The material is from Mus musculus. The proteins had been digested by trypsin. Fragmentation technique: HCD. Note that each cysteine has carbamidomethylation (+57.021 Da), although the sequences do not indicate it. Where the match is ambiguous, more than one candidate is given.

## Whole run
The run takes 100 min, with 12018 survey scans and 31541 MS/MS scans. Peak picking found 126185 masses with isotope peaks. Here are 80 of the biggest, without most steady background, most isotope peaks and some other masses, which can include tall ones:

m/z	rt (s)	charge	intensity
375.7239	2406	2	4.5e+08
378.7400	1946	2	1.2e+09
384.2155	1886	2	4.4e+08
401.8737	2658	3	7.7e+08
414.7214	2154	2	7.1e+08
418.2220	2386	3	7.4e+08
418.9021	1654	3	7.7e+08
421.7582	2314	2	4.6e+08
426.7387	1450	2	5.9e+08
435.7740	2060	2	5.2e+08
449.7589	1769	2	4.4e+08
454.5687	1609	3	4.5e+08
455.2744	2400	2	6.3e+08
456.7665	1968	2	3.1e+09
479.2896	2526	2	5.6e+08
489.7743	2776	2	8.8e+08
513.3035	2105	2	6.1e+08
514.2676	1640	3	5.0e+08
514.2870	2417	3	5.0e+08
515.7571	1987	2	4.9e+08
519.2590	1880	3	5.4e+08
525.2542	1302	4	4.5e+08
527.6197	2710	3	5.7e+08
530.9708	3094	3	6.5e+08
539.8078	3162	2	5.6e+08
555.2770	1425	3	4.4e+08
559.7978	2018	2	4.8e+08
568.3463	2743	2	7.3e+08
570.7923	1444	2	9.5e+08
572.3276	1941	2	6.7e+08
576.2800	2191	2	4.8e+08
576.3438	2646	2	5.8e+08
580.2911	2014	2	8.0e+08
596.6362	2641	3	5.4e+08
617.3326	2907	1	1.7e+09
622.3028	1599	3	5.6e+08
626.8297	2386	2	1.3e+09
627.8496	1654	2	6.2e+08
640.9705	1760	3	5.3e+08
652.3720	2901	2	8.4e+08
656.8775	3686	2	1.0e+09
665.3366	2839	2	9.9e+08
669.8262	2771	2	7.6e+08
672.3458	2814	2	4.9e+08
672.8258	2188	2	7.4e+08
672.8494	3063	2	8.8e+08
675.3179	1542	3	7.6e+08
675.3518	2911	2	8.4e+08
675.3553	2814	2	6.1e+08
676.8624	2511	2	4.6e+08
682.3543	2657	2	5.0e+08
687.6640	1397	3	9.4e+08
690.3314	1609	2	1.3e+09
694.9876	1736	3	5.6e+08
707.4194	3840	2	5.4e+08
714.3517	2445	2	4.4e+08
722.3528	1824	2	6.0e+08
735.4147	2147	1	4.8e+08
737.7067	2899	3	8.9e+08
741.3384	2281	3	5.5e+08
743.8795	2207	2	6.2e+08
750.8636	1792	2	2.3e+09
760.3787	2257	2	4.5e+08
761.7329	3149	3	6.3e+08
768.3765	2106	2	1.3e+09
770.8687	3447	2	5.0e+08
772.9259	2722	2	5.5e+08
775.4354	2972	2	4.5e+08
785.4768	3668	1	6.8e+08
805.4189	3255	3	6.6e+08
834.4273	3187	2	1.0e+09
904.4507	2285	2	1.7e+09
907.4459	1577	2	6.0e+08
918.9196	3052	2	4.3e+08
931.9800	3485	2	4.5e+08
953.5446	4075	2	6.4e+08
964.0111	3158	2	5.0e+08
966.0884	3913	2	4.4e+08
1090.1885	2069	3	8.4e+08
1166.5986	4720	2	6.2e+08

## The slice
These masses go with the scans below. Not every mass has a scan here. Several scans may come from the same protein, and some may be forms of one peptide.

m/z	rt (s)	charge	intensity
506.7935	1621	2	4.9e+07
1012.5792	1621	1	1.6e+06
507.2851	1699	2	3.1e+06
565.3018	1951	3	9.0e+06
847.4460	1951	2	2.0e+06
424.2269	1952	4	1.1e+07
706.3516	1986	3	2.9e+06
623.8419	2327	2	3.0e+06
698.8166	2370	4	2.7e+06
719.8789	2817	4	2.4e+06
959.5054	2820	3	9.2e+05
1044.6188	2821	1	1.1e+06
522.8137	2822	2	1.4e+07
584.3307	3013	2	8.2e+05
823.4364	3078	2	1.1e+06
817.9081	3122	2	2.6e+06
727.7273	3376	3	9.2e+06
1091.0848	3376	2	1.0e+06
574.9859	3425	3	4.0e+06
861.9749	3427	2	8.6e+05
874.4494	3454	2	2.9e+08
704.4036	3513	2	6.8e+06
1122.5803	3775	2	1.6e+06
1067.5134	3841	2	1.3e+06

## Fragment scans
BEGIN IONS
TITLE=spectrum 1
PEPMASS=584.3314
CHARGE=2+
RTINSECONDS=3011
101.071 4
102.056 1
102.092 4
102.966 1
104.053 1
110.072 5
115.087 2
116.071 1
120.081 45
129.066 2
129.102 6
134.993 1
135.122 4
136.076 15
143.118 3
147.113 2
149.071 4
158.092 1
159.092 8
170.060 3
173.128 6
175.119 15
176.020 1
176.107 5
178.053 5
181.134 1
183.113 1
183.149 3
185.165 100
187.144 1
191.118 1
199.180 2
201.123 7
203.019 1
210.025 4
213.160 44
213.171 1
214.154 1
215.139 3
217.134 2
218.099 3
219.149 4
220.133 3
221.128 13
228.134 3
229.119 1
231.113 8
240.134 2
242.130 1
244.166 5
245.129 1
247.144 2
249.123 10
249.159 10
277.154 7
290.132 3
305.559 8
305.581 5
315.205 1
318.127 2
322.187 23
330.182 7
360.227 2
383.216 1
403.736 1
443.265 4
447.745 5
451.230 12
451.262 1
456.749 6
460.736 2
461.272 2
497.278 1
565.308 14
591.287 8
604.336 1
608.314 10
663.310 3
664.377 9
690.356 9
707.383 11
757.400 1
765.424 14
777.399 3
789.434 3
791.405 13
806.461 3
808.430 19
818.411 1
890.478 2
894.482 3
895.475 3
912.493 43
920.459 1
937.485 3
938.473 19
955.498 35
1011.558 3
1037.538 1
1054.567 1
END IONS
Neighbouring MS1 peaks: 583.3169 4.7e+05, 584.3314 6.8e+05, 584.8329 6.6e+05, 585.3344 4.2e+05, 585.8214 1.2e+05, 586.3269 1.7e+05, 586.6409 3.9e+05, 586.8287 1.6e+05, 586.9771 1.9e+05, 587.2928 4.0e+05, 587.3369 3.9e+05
Match: LVFTVR[+0.9840]EFR
Est. probability: 0.90
Alternative assignments: none found
Source protein: Collagen alpha-3(VI) chain (Col6a3, E9PWQ3)
Ions assigned: y1 (175.119), y2 (322.187), y3 (451.230), y4 (608.314), y5 (707.383), y6 (808.430), y7 (955.498), y8 (1054.567), b2 (213.160), b3 (360.227), b4 (461.272), b8 2+ (497.278), y1-NH3 (158.092), y4-NH3 (591.287), y5-NH3 (690.356), y6-NH3 (791.405), y7-H2O (937.485), y7-NH3 (938.473), y8-NH3 (1037.538), b4-H2O (443.265), a2 (185.165), int TV-CO (173.128), int TV-H2O (183.113), int TV (201.123), int VF-CO (219.149), int FT-CO (221.128), int FT-H2O (231.113), int VF (247.144), int FT (249.123), imm(E) (102.056), imm(F) (120.081)

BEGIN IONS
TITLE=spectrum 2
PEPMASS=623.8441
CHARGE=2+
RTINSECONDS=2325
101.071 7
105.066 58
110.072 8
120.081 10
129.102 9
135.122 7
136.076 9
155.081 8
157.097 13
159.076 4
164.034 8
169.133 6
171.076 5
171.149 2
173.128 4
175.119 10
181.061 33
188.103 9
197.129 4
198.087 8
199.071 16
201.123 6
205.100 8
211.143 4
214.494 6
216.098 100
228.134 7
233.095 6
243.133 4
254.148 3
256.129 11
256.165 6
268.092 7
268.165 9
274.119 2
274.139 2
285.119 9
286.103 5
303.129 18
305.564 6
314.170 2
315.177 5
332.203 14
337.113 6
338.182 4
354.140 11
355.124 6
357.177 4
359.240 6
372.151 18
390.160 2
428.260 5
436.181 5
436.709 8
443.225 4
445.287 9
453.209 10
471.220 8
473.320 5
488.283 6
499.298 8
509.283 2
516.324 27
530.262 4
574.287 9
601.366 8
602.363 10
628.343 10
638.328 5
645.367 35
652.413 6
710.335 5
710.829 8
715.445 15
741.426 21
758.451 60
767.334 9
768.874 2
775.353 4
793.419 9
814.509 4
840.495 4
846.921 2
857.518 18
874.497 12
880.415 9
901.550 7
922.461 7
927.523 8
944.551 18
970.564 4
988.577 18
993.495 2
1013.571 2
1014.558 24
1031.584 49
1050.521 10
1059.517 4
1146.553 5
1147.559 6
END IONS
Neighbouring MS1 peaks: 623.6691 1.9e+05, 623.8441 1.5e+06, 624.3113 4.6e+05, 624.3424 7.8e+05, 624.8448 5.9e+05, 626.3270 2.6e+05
Match: SQSSVLEAIRR[+0.9840]
Est. probability: 0.60
Alternative assignments: SQSSVLEAIR[+0.9840]R 0.30
Too few site-determining ions to place the modification firmly.
Source protein: Collagen alpha-3(VI) chain (Col6a3, E9PWQ3)
Ions assigned (top candidate): y2 (332.203), y3 (445.287), y4 (516.324), y5 (645.367), y6 (758.451), y7 (857.518), y8 (944.551), y9 (1031.584), b2 (216.098), b3 (303.129), b4 (390.160), y1-NH3 (159.076), y2-NH3 (315.177), y3-NH3 (428.260), y4-NH3 (499.298), y5-NH3 (628.343), y6-NH3 (741.426), y7-NH3 (840.495), y8-NH3 (927.523), y9-H2O (1013.571), y9-NH3 (1014.558), b2-H2O (198.087), b2-NH3 (199.071), b3-H2O (285.119), b3-NH3 (286.103), b4-H2O (372.151), b5-H2O (471.220), a2 (188.103), int LE (243.133), int SSV-H2O (256.129), int SSV (274.139), int LEA (314.170), imm(Q) (101.071)

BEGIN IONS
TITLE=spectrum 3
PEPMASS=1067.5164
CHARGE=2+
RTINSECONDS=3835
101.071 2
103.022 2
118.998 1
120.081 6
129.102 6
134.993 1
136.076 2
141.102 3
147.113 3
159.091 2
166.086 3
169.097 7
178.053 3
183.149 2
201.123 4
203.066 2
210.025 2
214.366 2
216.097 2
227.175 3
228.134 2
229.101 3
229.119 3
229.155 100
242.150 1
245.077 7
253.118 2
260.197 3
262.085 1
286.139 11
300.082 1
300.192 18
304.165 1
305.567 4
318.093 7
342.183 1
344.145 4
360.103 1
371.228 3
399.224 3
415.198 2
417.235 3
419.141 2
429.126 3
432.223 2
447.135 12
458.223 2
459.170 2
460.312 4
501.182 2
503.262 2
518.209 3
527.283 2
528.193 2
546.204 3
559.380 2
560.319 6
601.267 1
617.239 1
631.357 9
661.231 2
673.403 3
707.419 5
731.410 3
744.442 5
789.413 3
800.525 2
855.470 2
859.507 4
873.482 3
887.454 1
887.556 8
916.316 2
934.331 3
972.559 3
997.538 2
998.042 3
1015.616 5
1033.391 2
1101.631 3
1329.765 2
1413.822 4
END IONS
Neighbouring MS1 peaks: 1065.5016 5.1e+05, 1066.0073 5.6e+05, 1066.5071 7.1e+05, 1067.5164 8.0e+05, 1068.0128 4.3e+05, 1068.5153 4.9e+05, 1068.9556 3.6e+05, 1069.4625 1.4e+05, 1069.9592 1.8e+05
Match: SDDEVDDSAVELKQFGVAPL
Est. probability: 0.99
Alternative assignments: none found
Source protein: Collagen alpha-3(VI) chain (Col6a3, E9PWQ3)
Ions assigned: y2 (229.155), y3 (300.192), y7 (731.410), y8 (859.507), y10 (1101.631), b2 (203.066), b3 (318.093), b4 (447.135), b5 (546.204), b6 (661.231), b9 (934.331), b10 (1033.391), b3-H2O (300.082), b4-H2O (429.126), b5-H2O (528.193), b9-H2O (916.316), a4 (419.141), a5 (518.209), int AP-CO (141.102), int AP (169.097), int EV-CO (201.123), int GVA (228.134), int EV (229.119), int DE (245.077), int FGV (304.165), int DEV (344.145), int DDE (360.103), int ELK (371.228), int QFGV (432.223), int DDEV (459.170), imm(Q) (101.071), imm(F) (120.081)

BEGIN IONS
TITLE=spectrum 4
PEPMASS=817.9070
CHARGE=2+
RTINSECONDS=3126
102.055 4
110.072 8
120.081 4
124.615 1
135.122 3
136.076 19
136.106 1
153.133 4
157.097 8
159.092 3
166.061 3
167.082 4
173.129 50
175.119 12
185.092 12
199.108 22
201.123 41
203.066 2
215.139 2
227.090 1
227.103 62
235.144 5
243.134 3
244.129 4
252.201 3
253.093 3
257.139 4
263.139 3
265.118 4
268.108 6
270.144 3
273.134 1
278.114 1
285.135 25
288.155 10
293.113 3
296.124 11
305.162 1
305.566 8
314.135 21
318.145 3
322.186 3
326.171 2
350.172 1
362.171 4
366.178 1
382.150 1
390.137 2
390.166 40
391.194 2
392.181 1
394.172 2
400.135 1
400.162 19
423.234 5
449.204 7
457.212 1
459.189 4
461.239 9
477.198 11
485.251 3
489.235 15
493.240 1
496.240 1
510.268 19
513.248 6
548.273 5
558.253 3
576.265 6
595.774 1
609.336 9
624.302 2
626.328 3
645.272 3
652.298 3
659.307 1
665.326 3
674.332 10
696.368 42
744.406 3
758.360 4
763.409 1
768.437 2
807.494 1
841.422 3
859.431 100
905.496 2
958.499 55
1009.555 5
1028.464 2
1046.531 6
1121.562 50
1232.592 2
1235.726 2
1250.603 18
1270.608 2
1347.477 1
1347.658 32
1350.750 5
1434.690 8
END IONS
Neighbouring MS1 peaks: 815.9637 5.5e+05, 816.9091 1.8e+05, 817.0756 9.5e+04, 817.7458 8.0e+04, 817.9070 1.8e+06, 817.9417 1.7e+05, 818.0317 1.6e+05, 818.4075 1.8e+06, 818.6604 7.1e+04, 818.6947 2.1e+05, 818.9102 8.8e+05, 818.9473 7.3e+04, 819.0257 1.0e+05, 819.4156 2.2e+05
Match: SLSPEYVYSVSTFR
Est. probability: 0.99
Alternative assignments: none found
Source protein: Collagen alpha-3(VI) chain (Col6a3, E9PWQ3)
Ions assigned: y1 (175.119), y2 (322.186), y3 (423.234), y4 (510.268), y5 (609.336), y6 (696.368), y7 (859.431), y8 (958.499), y9 (1121.562), y10 (1250.603), y11 (1347.658), y11 2+ (674.332), y12 (1434.690), b2 (201.123), b3 (288.155), y2-NH3 (305.162), y4-NH3 (493.240), y7-H2O (841.422), y10-H2O (1232.592), y11-H2O 2+ (665.326), b3-H2O (270.144), b5-H2O (496.240), b6-H2O (659.307), a2 (173.129), int SP-CO (157.097), int SP-H2O (167.082), int SP (185.092), int PE-CO (199.108), int PE (227.103), int YV-CO (235.144), int YV (263.139), int EY-CO (265.118), int EY (293.113), int SPE-H2O (296.124), int SPE (314.135), int VYS (350.172), int PEY (390.166), int EYV (392.181), int SPEY (477.198), int PEYV (489.235), int PEYVY (652.298), imm(E) (102.055), imm(F) (120.081), imm(Y) (136.076)

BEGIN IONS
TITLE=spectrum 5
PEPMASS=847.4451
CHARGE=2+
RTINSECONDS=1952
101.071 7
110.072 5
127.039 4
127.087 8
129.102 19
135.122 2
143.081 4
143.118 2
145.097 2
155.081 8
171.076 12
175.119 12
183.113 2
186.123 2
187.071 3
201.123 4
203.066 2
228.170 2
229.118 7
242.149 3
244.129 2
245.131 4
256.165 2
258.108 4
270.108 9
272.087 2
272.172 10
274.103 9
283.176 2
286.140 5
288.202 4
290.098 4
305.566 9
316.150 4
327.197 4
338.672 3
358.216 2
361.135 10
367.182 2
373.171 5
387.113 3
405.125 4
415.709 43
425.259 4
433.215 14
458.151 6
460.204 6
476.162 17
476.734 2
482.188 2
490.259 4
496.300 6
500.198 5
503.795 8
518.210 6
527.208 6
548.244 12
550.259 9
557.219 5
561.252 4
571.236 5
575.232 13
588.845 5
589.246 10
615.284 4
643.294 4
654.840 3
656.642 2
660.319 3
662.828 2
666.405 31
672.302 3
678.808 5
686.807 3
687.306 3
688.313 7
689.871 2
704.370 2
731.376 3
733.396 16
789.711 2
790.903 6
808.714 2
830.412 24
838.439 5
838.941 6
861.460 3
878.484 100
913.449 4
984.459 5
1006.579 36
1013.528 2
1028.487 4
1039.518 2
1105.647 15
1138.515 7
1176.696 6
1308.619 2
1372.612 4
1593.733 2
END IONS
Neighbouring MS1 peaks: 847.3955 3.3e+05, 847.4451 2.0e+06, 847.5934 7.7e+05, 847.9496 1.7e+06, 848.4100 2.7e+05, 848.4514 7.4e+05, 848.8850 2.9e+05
Match: IDSSDAVKPDGIAHIR
Est. probability: 0.99
Alternative assignments: none found
Source protein: Collagen alpha-3(VI) chain (Col6a3, E9PWQ3)
Ions assigned: y1 (175.119), y2 (288.202), y3 (425.259), y4 (496.300), y6 (666.405), y8 (878.484), y9 (1006.579), y9 2+ (503.795), y10 (1105.647), y11 (1176.696), y11 2+ (588.845), y13 2+ (689.871), y14 2+ (733.396), y15 2+ (790.903), b2 (229.118), b3 (316.150), b5 (518.210), b6 (589.246), b7 (688.313), b10 (1028.487), y8-NH3 (861.460), b5-H2O (500.198), b6-H2O (571.236), a2 (201.123), a6 (561.252), a7 (660.319), precursor-H2O 2+ (838.439), precursor-NH3 2+ (838.941), int DA (187.071), int DS (203.066), int VK (228.170), int GIA (242.149), int PDG (270.108), int DSS-H2O (272.087), int SDA (274.103), int DAV (286.140), int DSS (290.098), int SSDA (361.135), int SDAV (373.171), int DSSD (405.125), imm(H) (110.072)

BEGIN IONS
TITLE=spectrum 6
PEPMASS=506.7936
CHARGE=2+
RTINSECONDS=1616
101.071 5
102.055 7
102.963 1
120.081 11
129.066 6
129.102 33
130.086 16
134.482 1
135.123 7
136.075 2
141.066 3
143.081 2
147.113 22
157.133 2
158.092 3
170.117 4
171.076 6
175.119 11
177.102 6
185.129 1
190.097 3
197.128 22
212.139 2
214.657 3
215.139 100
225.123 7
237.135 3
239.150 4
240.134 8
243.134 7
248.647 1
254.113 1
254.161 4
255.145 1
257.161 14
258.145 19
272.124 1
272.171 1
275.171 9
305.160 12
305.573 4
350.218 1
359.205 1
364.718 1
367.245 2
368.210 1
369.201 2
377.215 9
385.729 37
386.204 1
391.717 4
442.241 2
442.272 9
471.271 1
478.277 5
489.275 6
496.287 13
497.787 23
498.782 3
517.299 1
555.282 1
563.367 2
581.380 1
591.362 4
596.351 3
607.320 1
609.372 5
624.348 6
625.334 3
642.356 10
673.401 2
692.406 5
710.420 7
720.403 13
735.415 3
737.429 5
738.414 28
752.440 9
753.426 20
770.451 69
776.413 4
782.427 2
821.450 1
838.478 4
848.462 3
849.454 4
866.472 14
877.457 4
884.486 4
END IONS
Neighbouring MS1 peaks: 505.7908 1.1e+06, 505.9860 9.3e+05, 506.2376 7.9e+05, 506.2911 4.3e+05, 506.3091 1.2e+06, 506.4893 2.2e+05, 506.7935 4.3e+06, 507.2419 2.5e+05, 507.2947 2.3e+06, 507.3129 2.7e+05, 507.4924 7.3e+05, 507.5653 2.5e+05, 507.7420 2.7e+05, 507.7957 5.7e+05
Match: ELPRLEQK
Est. probability: 0.99
Alternative assignments: none found
Source protein: Collagen alpha-3(VI) chain (Col6a3, E9PWQ3)
Ions assigned: y1 (147.113), y2 (275.171), y4 (517.299), y5 (673.401), y6 (770.451), y6 2+ (385.729), y7 2+ (442.272), b2 (243.134), b4 (496.287), b4 2+ (248.647), b5 (609.372), b6 (738.414), b7 (866.472), y1-H2O (129.102), y1-NH3 (130.086), y2-H2O (257.161), y2-NH3 (258.145), y3-H2O (386.204), y6-H2O (752.440), y6-NH3 (753.426), y6-NH3 2+ (377.215), b2-H2O (225.123), b4-H2O (478.277), b4-NH3 2+ (240.134), b5-H2O (591.362), b6-H2O (720.403), b7-H2O (848.462), b7-NH3 (849.454), a1 (102.055), a2 (215.139), a5 (581.380), a6 (710.420), a7 (838.478), precursor-H2O 2+ (497.787), int PR (254.161), int LPR (367.245), int PRLEQ (624.348), imm(Q) (101.071)

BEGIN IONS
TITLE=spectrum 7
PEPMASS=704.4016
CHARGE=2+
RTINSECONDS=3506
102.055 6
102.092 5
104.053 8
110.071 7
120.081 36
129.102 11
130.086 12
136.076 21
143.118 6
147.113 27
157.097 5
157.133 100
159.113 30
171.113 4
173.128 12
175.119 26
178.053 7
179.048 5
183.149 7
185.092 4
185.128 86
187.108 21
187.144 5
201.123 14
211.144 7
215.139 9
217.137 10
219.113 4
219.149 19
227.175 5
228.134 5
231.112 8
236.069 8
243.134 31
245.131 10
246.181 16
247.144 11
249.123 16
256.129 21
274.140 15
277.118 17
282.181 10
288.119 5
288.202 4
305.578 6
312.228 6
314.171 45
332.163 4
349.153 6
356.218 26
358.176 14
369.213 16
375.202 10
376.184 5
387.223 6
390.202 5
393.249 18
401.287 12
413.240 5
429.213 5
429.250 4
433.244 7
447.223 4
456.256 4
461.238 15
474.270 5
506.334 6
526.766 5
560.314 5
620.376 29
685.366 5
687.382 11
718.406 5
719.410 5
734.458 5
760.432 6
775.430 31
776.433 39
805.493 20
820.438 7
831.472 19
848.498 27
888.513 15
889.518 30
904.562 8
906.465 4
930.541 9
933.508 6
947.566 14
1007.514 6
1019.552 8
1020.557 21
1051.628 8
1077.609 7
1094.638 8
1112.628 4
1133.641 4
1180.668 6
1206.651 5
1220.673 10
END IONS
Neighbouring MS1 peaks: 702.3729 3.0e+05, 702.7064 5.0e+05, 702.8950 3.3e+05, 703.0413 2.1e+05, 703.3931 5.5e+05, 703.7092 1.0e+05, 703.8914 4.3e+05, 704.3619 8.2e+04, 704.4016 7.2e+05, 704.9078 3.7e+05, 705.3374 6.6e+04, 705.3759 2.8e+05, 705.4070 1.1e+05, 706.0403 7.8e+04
Match: ALEFVAR[+0.9840]NLFVK
Est. probability: 0.90
Alternative assignments: none found
Source protein: Collagen alpha-3(VI) chain (Col6a3, E9PWQ3)
Ions assigned: y1 (147.113), y2 (246.181), y3 (393.249), y4 (506.334), y5 (620.376), y7 (848.498), y8 (947.566), y9 (1094.638), b2 (185.128), b3 (314.171), b4 (461.238), y1-H2O (129.102), y1-NH3 (130.086), y6-NH3 (760.432), y7-NH3 (831.472), y8-NH3 (930.541), y9-NH3 (1077.609), y10-NH3 (1206.651), a2 (157.133), a4 (433.244), int EFV-H2O (358.176), int NLF (375.202), int EFV (376.184), int LEF (390.202), int EFVA (447.223), int AR[+0.9840]NL (456.256), int NLFV (474.270), imm(E) (102.055), imm(F) (120.081)

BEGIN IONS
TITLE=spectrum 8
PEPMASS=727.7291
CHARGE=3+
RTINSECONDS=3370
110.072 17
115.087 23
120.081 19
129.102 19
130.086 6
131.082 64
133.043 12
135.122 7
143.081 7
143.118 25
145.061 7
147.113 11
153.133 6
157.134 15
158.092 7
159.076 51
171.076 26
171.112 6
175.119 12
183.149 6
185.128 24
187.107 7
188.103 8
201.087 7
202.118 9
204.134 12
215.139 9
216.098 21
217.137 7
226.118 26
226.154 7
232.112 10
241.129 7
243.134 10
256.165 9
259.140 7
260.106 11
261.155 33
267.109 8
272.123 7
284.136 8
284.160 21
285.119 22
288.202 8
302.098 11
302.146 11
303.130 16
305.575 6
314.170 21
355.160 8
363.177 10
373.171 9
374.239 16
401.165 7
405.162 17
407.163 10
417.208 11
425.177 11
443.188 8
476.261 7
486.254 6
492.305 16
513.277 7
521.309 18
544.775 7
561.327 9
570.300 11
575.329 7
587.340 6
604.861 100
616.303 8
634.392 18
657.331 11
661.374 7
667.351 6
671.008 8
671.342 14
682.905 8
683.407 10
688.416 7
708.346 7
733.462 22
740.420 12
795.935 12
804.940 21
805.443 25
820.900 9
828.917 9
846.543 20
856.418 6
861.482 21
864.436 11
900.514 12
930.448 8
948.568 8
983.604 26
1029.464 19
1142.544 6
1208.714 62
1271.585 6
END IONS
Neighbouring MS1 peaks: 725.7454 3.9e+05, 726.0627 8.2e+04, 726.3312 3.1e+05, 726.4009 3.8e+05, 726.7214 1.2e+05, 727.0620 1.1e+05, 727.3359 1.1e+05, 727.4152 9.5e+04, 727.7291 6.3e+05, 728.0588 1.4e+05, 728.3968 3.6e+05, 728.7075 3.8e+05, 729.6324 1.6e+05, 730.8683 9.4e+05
Match: SAGSR[+0.9840]IEDGVPQHLVLFLGGK
Est. probability: 0.99
Alternative assignments: none found
Source protein: Collagen alpha-3(VI) chain (Col6a3, E9PWQ3)
Ions assigned: y1 (147.113), y2 (204.134), y3 (261.155), y3 2+ (131.082), y4 (374.239), y5 (521.309), y6 (634.392), y7 (733.462), y8 (846.543), y9 (983.604), y9 2+ (492.305), y11 (1208.714), y11 2+ (604.861), y13 2+ (682.905), y14 2+ (740.420), y15 2+ (804.940), y16 2+ (861.482), b2 (159.076), b3 (216.098), b4 (303.130), y1-H2O (129.102), y1-NH3 (130.086), y2-NH3 (187.107), y15-H2O 2+ (795.935), b4-H2O (285.119), b5-NH3 (443.188), a3 (188.103), int LG-CO (143.118), int GS (145.061), int LG (171.112), int IE-CO (215.139), int PQ (226.118), int IE (243.134), int DGV (272.123), int GSR[+0.9840]-H2O (284.136), int EDG (302.098), int GSR[+0.9840] (302.146), int PQH (363.177), int EDGV (401.165), int PQHL (476.261), int PQHLV (575.329), int PQHLVL (688.416), imm(H) (110.072), imm(F) (120.081), y13 2+ isotope (683.407), y15 2+ isotope (805.443)

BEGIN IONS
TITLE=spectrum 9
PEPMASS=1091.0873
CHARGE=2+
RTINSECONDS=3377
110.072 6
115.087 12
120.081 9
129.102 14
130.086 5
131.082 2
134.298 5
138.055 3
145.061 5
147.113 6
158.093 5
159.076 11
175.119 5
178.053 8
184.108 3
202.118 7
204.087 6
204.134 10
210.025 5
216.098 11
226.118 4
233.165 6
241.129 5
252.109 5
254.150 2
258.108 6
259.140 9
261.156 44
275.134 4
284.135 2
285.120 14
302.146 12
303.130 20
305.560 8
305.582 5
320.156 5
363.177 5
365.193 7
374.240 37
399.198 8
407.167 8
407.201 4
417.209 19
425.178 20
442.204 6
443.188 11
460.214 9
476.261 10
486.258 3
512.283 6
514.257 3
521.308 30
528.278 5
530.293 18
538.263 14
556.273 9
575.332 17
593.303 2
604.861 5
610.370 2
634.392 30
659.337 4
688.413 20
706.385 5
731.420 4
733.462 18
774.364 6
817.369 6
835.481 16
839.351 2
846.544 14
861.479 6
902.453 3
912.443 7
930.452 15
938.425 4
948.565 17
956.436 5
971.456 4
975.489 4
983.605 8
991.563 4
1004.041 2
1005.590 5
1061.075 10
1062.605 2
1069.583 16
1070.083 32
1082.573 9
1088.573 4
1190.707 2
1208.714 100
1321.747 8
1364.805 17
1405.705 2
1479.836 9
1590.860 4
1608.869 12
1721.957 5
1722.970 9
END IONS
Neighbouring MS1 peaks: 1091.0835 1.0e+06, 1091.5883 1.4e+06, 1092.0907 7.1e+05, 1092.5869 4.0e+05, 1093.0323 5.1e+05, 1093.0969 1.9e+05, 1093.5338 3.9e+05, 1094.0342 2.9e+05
The same neutral mass as scan 8, at another charge and at about the same time. Shared peaks include that scan's y5, y6, y7, y8, y9, y11, y11 2+ and y16 2+.
Match: SAGSR[+0.9840]IEDGVPQHLVLFLGGK
Est. probability: 0.99
Alternative assignments: none found
Source protein: Collagen alpha-3(VI) chain (Col6a3, E9PWQ3)
Ions assigned: y1 (147.113), y2 (204.134), y3 (261.156), y4 (374.240), y5 (521.308), y6 (634.392), y7 (733.462), y8 (846.544), y9 (983.605), y11 (1208.714), y11 2+ (604.861), y13 (1364.805), y14 (1479.836), y15 (1608.869), y16 (1721.957), y16 2+ (861.479), b2 (159.076), b3 (216.098), b4 (303.130), b5 (460.214), b8 (817.369), y1-H2O (129.102), y1-NH3 (130.086), y14-H2O 2+ (731.420), y15-H2O (1590.860), b4-H2O (285.120), b5-H2O (442.204), b5-NH3 (443.188), b6-NH3 (556.273), b10-NH3 (956.436), a2 (131.082), a4 (275.134), precursor-NH3 2+ (1082.573), int GS (145.061), int PQ (226.118), int GVP (254.150), int GSR[+0.9840]-H2O (284.135), int GSR[+0.9840] (302.146), int PQH (363.177), int PQHL (476.261), int PQHLV (575.332), int PQHLVL (688.413), imm(H) (110.072), imm(F) (120.081), y16 isotope (1722.970)

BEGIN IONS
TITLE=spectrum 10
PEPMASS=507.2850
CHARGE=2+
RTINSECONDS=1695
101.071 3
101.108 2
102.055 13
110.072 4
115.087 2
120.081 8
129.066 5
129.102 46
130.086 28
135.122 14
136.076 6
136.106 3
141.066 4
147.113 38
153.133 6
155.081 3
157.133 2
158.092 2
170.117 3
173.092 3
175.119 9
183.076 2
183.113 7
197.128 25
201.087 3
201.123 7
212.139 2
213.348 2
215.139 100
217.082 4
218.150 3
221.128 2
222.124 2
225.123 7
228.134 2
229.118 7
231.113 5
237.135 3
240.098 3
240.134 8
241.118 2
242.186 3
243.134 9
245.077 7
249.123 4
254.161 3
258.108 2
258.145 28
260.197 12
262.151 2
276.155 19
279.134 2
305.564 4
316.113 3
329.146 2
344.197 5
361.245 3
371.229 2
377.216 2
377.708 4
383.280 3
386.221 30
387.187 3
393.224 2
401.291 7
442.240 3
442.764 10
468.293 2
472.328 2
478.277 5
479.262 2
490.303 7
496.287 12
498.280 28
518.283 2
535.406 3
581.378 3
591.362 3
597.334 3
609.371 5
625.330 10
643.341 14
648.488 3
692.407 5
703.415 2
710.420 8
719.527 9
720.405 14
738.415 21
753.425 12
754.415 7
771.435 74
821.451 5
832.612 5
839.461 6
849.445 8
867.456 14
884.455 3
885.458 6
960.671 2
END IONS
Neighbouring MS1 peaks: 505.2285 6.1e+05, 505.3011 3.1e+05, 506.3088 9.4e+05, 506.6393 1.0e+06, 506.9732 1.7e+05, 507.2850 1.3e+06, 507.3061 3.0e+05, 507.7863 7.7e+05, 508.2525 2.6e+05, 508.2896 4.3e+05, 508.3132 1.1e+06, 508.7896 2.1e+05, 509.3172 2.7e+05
Compared with scan 6, the neutral mass is about 0.98 Da heavier. The peaks in common include that scan's b2, b4, b5, b6 and y1. Moved by the same mass, divided by the ion's charge: that scan's b7 to 867.456, y2 to 276.155, y4 to 518.283, y6 to 771.435, y6 2+ to 386.221.
Match: ELPRLEQ[+0.9840]K
Est. probability: 0.99
Alternative assignments: none found
Source protein: Collagen alpha-3(VI) chain (Col6a3, E9PWQ3)
Ions assigned: y1 (147.113), y2 (276.155), y4 (518.283), y6 (771.435), y6 2+ (386.221), y7 2+ (442.764), b2 (243.134), b4 (496.287), b5 (609.371), b6 (738.415), b7 (867.456), y1-H2O (129.102), y1-NH3 (130.086), y2-H2O (258.145), y3-H2O (387.187), y6-H2O (753.425), y6-NH3 (754.415), y6-H2O 2+ (377.216), y6-NH3 2+ (377.708), b2-H2O (225.123), b4-H2O (478.277), b4-NH3 (479.262), b4-NH3 2+ (240.134), b5-H2O (591.362), b6-H2O (720.405), b7-H2O (849.445), a1 (102.055), a2 (215.139), a4 (468.293), a5 (581.378), a6 (710.420), a7 (839.461), precursor-H2O 2+ (498.280), int PR (254.161), int PRLEQ[+0.9840] (625.330), imm(K) (101.108)

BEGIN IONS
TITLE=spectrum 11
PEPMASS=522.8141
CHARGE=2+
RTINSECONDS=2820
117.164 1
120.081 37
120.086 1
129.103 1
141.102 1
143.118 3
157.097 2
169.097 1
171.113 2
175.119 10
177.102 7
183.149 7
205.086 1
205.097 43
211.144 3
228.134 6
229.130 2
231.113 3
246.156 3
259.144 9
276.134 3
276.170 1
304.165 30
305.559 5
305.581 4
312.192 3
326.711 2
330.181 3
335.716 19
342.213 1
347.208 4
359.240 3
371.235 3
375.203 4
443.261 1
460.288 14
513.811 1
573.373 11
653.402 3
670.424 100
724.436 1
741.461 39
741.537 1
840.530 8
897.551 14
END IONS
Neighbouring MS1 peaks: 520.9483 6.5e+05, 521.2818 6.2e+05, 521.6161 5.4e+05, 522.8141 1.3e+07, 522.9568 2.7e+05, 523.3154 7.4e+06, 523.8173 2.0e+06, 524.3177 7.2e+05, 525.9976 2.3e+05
Match: FGVAPLTIAR
Est. probability: 0.99
Alternative assignments: none found
Source protein: Collagen alpha-3(VI) chain (Col6a3, E9PWQ3)
Ions assigned: y1 (175.119), y2 (246.156), y3 (359.240), y4 (460.288), y5 (573.373), y6 (670.424), y6 2+ (335.716), y7 (741.461), y7 2+ (371.235), y8 (840.530), y9 (897.551), b2 (205.097), b3 (304.165), b4 (375.203), y2-NH3 (229.130), y3-NH3 (342.213), y4-NH3 (443.261), y6-NH3 (653.402), y6-H2O 2+ (326.711), y7-NH3 (724.436), a2 (177.102), a3 (276.170), a4 (347.208), precursor-H2O 2+ (513.811), int GV-CO (129.103), int AP-CO (141.102), int VA-CO (143.118), int GV (157.097), int AP (169.097), int VA (171.113), int PL-CO (183.149), int PL (211.144), int GVA (228.134), int PLT (312.192), imm(F) (120.081)

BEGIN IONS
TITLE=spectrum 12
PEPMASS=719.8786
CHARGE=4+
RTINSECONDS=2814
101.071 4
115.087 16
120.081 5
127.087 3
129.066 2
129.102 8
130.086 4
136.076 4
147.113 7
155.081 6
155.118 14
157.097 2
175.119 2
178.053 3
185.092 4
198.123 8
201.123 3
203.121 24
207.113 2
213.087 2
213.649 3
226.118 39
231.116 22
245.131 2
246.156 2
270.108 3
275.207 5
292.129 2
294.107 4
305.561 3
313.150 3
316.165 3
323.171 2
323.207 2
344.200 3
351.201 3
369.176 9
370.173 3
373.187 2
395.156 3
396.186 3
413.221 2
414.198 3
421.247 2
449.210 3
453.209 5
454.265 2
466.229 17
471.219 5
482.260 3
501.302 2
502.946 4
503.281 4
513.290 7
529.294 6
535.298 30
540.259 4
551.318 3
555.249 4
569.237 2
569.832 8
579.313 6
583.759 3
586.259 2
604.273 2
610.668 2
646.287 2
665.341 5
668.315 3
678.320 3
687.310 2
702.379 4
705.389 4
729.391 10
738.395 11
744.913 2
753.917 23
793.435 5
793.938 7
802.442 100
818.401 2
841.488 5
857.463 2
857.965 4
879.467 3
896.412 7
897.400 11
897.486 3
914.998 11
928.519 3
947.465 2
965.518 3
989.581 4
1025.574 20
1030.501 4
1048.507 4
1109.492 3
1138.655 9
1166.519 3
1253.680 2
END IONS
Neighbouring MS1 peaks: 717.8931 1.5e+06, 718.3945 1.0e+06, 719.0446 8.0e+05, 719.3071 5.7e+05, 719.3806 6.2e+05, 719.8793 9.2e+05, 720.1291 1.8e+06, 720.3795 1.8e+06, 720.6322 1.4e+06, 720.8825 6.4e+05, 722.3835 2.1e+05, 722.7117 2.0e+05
Match: VMLSFGPSGATPQPPGVDLPSPSRPEKK
Est. probability: 0.99
Alternative assignments: none found
Source protein: Collagen alpha-3(VI) chain (Col6a3, E9PWQ3)
Ions assigned: y1 (147.113), y2 (275.207), y4 (501.302), y7 (841.488), y7 2+ (421.247), y8 (928.519), y9 (1025.574), y9 2+ (513.290), y10 (1138.655), y10 2+ (569.832), y11 (1253.680), y13 2+ (705.389), y14 2+ (753.917), y14 3+ (502.946), y15 2+ (802.442), y15 3+ (535.298), y17 2+ (914.998), y18 2+ (965.518), b2 (231.116), b3 (344.200), b10 (947.465), b11 (1048.507), y1-H2O (129.102), y1-NH3 (130.086), y14-H2O 2+ (744.913), y15-H2O 2+ (793.435), y16-H2O 2+ (857.463), y16-NH3 2+ (857.965), b4-H2O (413.221), b11-H2O (1030.501), a2 (203.121), int GP-CO (127.087), int GA (129.066), int GP (155.081), int GV (157.097), int PS (185.092), int PQ-CO (198.123), int LS (201.123), int PQ (226.118), int ML (245.131), int SFG (292.129), int PSGA (313.150), int PQP (323.171), int PPGV (351.201), int PGVD (369.176), int PSGAT (414.198), int PPGVD (466.229), int PGVDL (482.260), int PPGVDL (579.313), imm(Q) (101.071), imm(F) (120.081), int PGVD isotope (370.173), y14 3+ isotope (503.281), y15-H2O 2+ isotope (793.938)

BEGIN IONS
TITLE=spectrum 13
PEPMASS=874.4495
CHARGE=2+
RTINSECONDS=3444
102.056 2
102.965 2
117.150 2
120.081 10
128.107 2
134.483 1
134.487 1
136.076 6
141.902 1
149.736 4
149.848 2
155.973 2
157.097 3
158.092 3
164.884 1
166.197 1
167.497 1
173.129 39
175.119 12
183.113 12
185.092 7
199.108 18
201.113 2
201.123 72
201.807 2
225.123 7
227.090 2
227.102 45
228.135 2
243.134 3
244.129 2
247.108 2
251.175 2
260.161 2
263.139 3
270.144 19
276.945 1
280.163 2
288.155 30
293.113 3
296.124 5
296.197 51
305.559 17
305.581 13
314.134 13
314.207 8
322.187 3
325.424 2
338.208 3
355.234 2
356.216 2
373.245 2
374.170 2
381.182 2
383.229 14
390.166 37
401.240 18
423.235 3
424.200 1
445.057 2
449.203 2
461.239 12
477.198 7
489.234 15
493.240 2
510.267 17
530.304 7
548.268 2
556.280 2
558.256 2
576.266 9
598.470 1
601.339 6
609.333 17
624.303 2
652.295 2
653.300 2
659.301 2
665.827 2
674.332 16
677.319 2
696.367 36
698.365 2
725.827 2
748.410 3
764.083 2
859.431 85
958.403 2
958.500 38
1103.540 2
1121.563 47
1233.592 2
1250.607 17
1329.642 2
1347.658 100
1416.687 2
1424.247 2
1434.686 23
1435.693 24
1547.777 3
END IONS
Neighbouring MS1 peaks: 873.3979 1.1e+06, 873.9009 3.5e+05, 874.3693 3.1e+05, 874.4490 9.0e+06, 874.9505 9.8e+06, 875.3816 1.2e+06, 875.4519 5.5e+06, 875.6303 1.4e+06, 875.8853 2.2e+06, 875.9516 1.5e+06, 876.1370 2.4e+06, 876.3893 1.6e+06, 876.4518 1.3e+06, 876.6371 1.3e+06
Against scan 4, the neutral mass is about 113.08 Da heavier. The peaks in common include scan 4's y6, y7, y8, y9, y10, y11, y11 2+ and y12. Moved by the same mass: scan 4's b2 to 314.207 (b3 here), b3 to 401.240 (b4 here).
Match: ISLSPEYVYSVSTFR
Est. probability: 0.99
Alternative assignments: none found
Source protein: Collagen alpha-3(VI) chain (Col6a3, E9PWQ3)
Ions assigned: y1 (175.119), y2 (322.187), y3 (423.235), y4 (510.267), y5 (609.333), y6 (696.367), y7 (859.431), y8 (958.500), y9 (1121.563), y10 (1250.607), y11 (1347.658), y11 2+ (674.332), y12 (1434.686), y13 (1547.777), b2 (201.123), b3 (314.207), b4 (401.240), y1-NH3 (158.092), y4-NH3 (493.240), y11-H2O (1329.642), y12-H2O (1416.687), b2-H2O (183.113), b3-H2O (296.197), b4-H2O (383.229), a2 (173.129), a4 (373.245), int SP-CO (157.097), int SP (185.092), int PE-CO (199.108), int PE (227.102), int YV (263.139), int SLS-H2O (270.144), int SLS (288.155), int EY (293.113), int SPE-H2O (296.124), int SPE (314.134), int PEY (390.166), int SPEY (477.198), int PEYV (489.234), int PEYVY (652.295), imm(E) (102.056), imm(F) (120.081), imm(Y) (136.076), y12 isotope (1435.693)

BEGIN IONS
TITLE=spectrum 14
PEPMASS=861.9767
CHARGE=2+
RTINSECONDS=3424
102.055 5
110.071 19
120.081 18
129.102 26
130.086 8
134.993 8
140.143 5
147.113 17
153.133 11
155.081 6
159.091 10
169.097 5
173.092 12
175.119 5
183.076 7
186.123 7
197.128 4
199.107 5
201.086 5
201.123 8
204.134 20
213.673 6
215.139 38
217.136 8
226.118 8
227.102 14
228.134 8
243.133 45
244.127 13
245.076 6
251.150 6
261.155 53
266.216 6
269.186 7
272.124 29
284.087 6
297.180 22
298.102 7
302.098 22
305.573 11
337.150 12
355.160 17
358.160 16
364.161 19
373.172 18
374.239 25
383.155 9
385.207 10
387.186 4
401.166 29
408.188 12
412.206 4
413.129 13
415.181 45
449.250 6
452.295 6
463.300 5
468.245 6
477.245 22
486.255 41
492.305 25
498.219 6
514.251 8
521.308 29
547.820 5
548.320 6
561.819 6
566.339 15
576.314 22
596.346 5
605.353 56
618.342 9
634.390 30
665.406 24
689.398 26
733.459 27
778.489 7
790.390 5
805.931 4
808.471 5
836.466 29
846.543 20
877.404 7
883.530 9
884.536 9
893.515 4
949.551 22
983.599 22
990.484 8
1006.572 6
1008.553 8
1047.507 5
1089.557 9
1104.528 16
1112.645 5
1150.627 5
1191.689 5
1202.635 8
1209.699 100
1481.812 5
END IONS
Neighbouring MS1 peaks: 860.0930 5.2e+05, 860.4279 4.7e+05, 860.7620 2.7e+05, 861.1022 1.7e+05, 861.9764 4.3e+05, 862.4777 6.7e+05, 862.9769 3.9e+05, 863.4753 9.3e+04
Relative to scan 9, the neutral mass is about 458.22 Da lighter. The peaks in common include that scan's y2, y3, y4, y5, y6, y7, y8 and y9.
Match: IEDGVPQ[+0.9840]HLVLFLGGK
Est. probability: 0.99
Alternative assignments: none found
Source protein: Collagen alpha-3(VI) chain (Col6a3, E9PWQ3)
Ions assigned: y1 (147.113), y2 (204.134), y3 (261.155), y4 (374.239), y5 (521.308), y6 (634.390), y7 (733.459), y8 (846.543), y9 (983.599), y9 2+ (492.305), y10 (1112.645), y11 (1209.699), y11 2+ (605.353), b2 (243.133), b3 (358.160), b4 (415.181), b5 (514.251), b8 (877.404), b9 (990.484), b10 (1089.557), b11 (1202.635), y1-H2O (129.102), y1-NH3 (130.086), y2-H2O (186.123), y3-NH3 (244.127), a2 (215.139), a4 (387.186), a5 (486.255), int VP (197.128), int PQ[+0.9840]-CO (199.107), int PQ[+0.9840] (227.102), int LGG (228.134), int ED (245.076), int HL (251.150), int DGV (272.124), int EDG-H2O (284.087), int EDG (302.098), int PQ[+0.9840]H (364.161), int EDGV (401.166), int HLVL (463.300), int PQ[+0.9840]HL (477.245), int PQ[+0.9840]HLV (576.314), int PQ[+0.9840]HLVL (689.398), imm(E) (102.055), imm(H) (110.071), imm(F) (120.081)

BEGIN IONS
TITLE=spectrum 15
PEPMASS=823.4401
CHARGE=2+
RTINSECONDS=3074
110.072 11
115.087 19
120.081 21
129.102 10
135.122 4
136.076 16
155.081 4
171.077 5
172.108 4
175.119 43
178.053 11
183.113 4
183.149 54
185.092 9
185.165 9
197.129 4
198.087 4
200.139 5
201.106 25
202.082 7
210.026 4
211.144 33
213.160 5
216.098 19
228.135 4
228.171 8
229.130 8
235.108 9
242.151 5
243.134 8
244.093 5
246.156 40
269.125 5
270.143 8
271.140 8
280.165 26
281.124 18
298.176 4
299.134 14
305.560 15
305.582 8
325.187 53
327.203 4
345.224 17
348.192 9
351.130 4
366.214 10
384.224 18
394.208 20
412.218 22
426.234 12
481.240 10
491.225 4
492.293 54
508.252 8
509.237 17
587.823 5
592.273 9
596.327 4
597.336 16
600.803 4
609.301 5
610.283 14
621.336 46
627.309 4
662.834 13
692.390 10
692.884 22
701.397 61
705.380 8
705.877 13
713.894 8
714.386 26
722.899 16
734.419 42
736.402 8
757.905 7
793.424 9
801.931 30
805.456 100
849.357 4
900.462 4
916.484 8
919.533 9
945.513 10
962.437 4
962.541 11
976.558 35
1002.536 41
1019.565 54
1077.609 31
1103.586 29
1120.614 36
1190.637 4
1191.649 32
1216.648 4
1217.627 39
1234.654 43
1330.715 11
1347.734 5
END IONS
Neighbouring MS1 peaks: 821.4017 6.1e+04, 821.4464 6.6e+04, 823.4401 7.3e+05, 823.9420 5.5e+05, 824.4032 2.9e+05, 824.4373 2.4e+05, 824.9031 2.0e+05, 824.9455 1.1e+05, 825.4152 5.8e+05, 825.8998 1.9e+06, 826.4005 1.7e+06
Match: GGSPLNTGR[+0.9840]ALEFVAR
Est. probability: 0.90
Alternative assignments: none found
Source protein: Collagen alpha-3(VI) chain (Col6a3, E9PWQ3)
Ions assigned: y1 (175.119), y2 (246.156), y3 (345.224), y4 (492.293), y5 (621.336), y6 (734.419), y7 (805.456), y8 (962.541), y9 (1019.565), y10 (1120.614), y11 (1234.654), y12 (1347.734), y13 2+ (722.899), b3 (202.082), b4 (299.134), b5 (412.218), b7 (627.309), y2-NH3 (229.130), y8-NH3 (945.513), y9-NH3 (1002.536), y10-NH3 (1103.586), y11-H2O (1216.648), y11-NH3 (1217.627), y12-NH3 (1330.715), y13-H2O 2+ (713.894), y13-NH3 2+ (714.386), y14-NH3 2+ (757.905), b4-H2O (281.124), b5-H2O (394.208), b6-H2O (508.252), b6-NH3 (509.237), b7-H2O (609.301), b7-NH3 (610.283), a4 (271.140), a5 (384.224), int PL-CO (183.149), int SP (185.092), int NT-H2O (198.087), int LN-CO (200.139), int PL (211.144), int NT (216.098), int LN (228.135), int LE (243.134), int SPL-H2O (280.165), int SPL (298.176), int PLN (325.187), int PLNT (426.234), imm(F) (120.081)

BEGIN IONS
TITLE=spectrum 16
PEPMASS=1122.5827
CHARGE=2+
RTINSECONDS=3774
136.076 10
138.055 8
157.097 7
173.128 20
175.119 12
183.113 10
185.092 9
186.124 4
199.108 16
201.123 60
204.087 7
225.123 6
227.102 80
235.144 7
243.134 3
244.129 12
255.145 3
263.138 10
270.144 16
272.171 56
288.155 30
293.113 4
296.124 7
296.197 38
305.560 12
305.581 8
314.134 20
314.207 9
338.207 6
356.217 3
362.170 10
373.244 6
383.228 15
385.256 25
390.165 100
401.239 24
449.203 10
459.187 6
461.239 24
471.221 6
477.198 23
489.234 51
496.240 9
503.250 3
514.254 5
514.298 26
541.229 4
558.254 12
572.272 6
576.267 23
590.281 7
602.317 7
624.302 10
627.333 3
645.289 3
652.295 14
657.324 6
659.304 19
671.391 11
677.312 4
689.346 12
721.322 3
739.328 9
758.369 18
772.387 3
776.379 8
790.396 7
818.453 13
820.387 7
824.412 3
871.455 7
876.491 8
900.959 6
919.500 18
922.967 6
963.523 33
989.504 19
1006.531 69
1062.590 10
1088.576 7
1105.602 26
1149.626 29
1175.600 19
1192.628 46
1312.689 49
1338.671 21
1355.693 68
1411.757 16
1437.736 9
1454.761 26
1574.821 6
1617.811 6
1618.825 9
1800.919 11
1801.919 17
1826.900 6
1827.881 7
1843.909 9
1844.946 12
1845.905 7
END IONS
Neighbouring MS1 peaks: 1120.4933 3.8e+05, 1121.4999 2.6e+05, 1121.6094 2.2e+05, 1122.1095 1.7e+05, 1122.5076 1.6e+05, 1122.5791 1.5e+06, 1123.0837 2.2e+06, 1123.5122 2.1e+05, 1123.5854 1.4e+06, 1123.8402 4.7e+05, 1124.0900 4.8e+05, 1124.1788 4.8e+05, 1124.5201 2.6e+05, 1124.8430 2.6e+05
Against scan 13, this peptide measures about 496.27 Da heavier. Shared peaks include scan 13's b2, b3, b4 and y1. Shifted by that mass: scan 13's y2 to 818.453 (y6 here), y3 to 919.500 (y7 here), y4 to 1006.531 (y8 here), y5 to 1105.602 (y9 here), y6 to 1192.628 (y10 here).
Match: ISLSPEYVYSVSTFR[+0.9840]ELPR
Est. probability: 0.90
Alternative assignments: none found
Source protein: Collagen alpha-3(VI) chain (Col6a3, E9PWQ3)
Ions assigned: y1 (175.119), y2 (272.171), y3 (385.256), y4 (514.298), y6 (818.453), y7 (919.500), y8 (1006.531), y9 (1105.602), y10 (1192.628), y11 (1355.693), y12 (1454.761), y15 (1843.909), b2 (201.123), b3 (314.207), b4 (401.239), b6 (627.333), b7 (790.396), y2-NH3 (255.145), y8-NH3 (989.504), y9-NH3 (1088.576), y10-NH3 (1175.600), y11-NH3 (1338.671), y12-NH3 (1437.736), y15-NH3 (1826.900), b2-H2O (183.113), b3-H2O (296.197), b4-H2O (383.228), b7-H2O (772.387), b8-H2O (871.455), a2 (173.128), a4 (373.244), int SP-CO (157.097), int SP (185.092), int PE-CO (199.108), int EL-H2O (225.123), int PE (227.102), int YV-CO (235.144), int EL (243.134), int YV (263.138), int SLS-H2O (270.144), int SLS (288.155), int EY (293.113), int SPE-H2O (296.124), int SPE (314.134), int PEY (390.165), int SPEY (477.198), int PEYV (489.234), int PEYVY (652.295), int PEYVYS (739.328), imm(Y) (136.076), y15-NH3 isotope (1827.881)

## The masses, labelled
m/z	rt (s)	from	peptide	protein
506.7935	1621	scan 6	ELPRLEQK	Col6a3
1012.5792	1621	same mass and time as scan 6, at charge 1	ELPRLEQK	Col6a3
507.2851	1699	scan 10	ELPRLEQ[+0.9840]K	Col6a3
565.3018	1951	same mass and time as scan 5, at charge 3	IDSSDAVKPDGIAHIR	Col6a3
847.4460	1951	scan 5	IDSSDAVKPDGIAHIR	Col6a3
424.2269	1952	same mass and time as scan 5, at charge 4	IDSSDAVKPDGIAHIR	Col6a3
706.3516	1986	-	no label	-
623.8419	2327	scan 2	SQSSVLEAIRR[+0.9840] (site uncertain)	Col6a3
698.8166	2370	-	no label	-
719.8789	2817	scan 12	VMLSFGPSGATPQPPGVDLPSPSRPEKK	Col6a3
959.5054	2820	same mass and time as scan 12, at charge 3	VMLSFGPSGATPQPPGVDLPSPSRPEKK	Col6a3
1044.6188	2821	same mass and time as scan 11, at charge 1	FGVAPLTIAR	Col6a3
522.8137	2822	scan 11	FGVAPLTIAR	Col6a3
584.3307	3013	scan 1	LVFTVR[+0.9840]EFR	Col6a3
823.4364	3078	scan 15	GGSPLNTGR[+0.9840]ALEFVAR	Col6a3
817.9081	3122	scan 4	SLSPEYVYSVSTFR	Col6a3
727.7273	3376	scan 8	SAGSR[+0.9840]IEDGVPQHLVLFLGGK	Col6a3
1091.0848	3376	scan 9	SAGSR[+0.9840]IEDGVPQHLVLFLGGK	Col6a3
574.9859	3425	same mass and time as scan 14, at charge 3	IEDGVPQ[+0.9840]HLVLFLGGK	Col6a3
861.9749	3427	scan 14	IEDGVPQ[+0.9840]HLVLFLGGK	Col6a3
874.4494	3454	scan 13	ISLSPEYVYSVSTFR	Col6a3
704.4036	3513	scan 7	ALEFVAR[+0.9840]NLFVK	Col6a3
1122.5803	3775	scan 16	ISLSPEYVYSVSTFR[+0.9840]ELPR	Col6a3
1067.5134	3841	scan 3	SDDEVDDSAVELKQFGVAPL	Col6a3

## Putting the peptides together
- Scans 1, 2, 3, 4, 5, 6, 7, 8, 9, 10, 11, 12, 13, 14, 15 and 16: 14 peptides of Collagen alpha-3(VI) chain (Col6a3, E9PWQ3). These scans cover residues 1345-1368, 1378-1400, 1438-1453, 1492-1502, 1507-1548, 1589-1597 and 1606-1633 of its 3284 residues.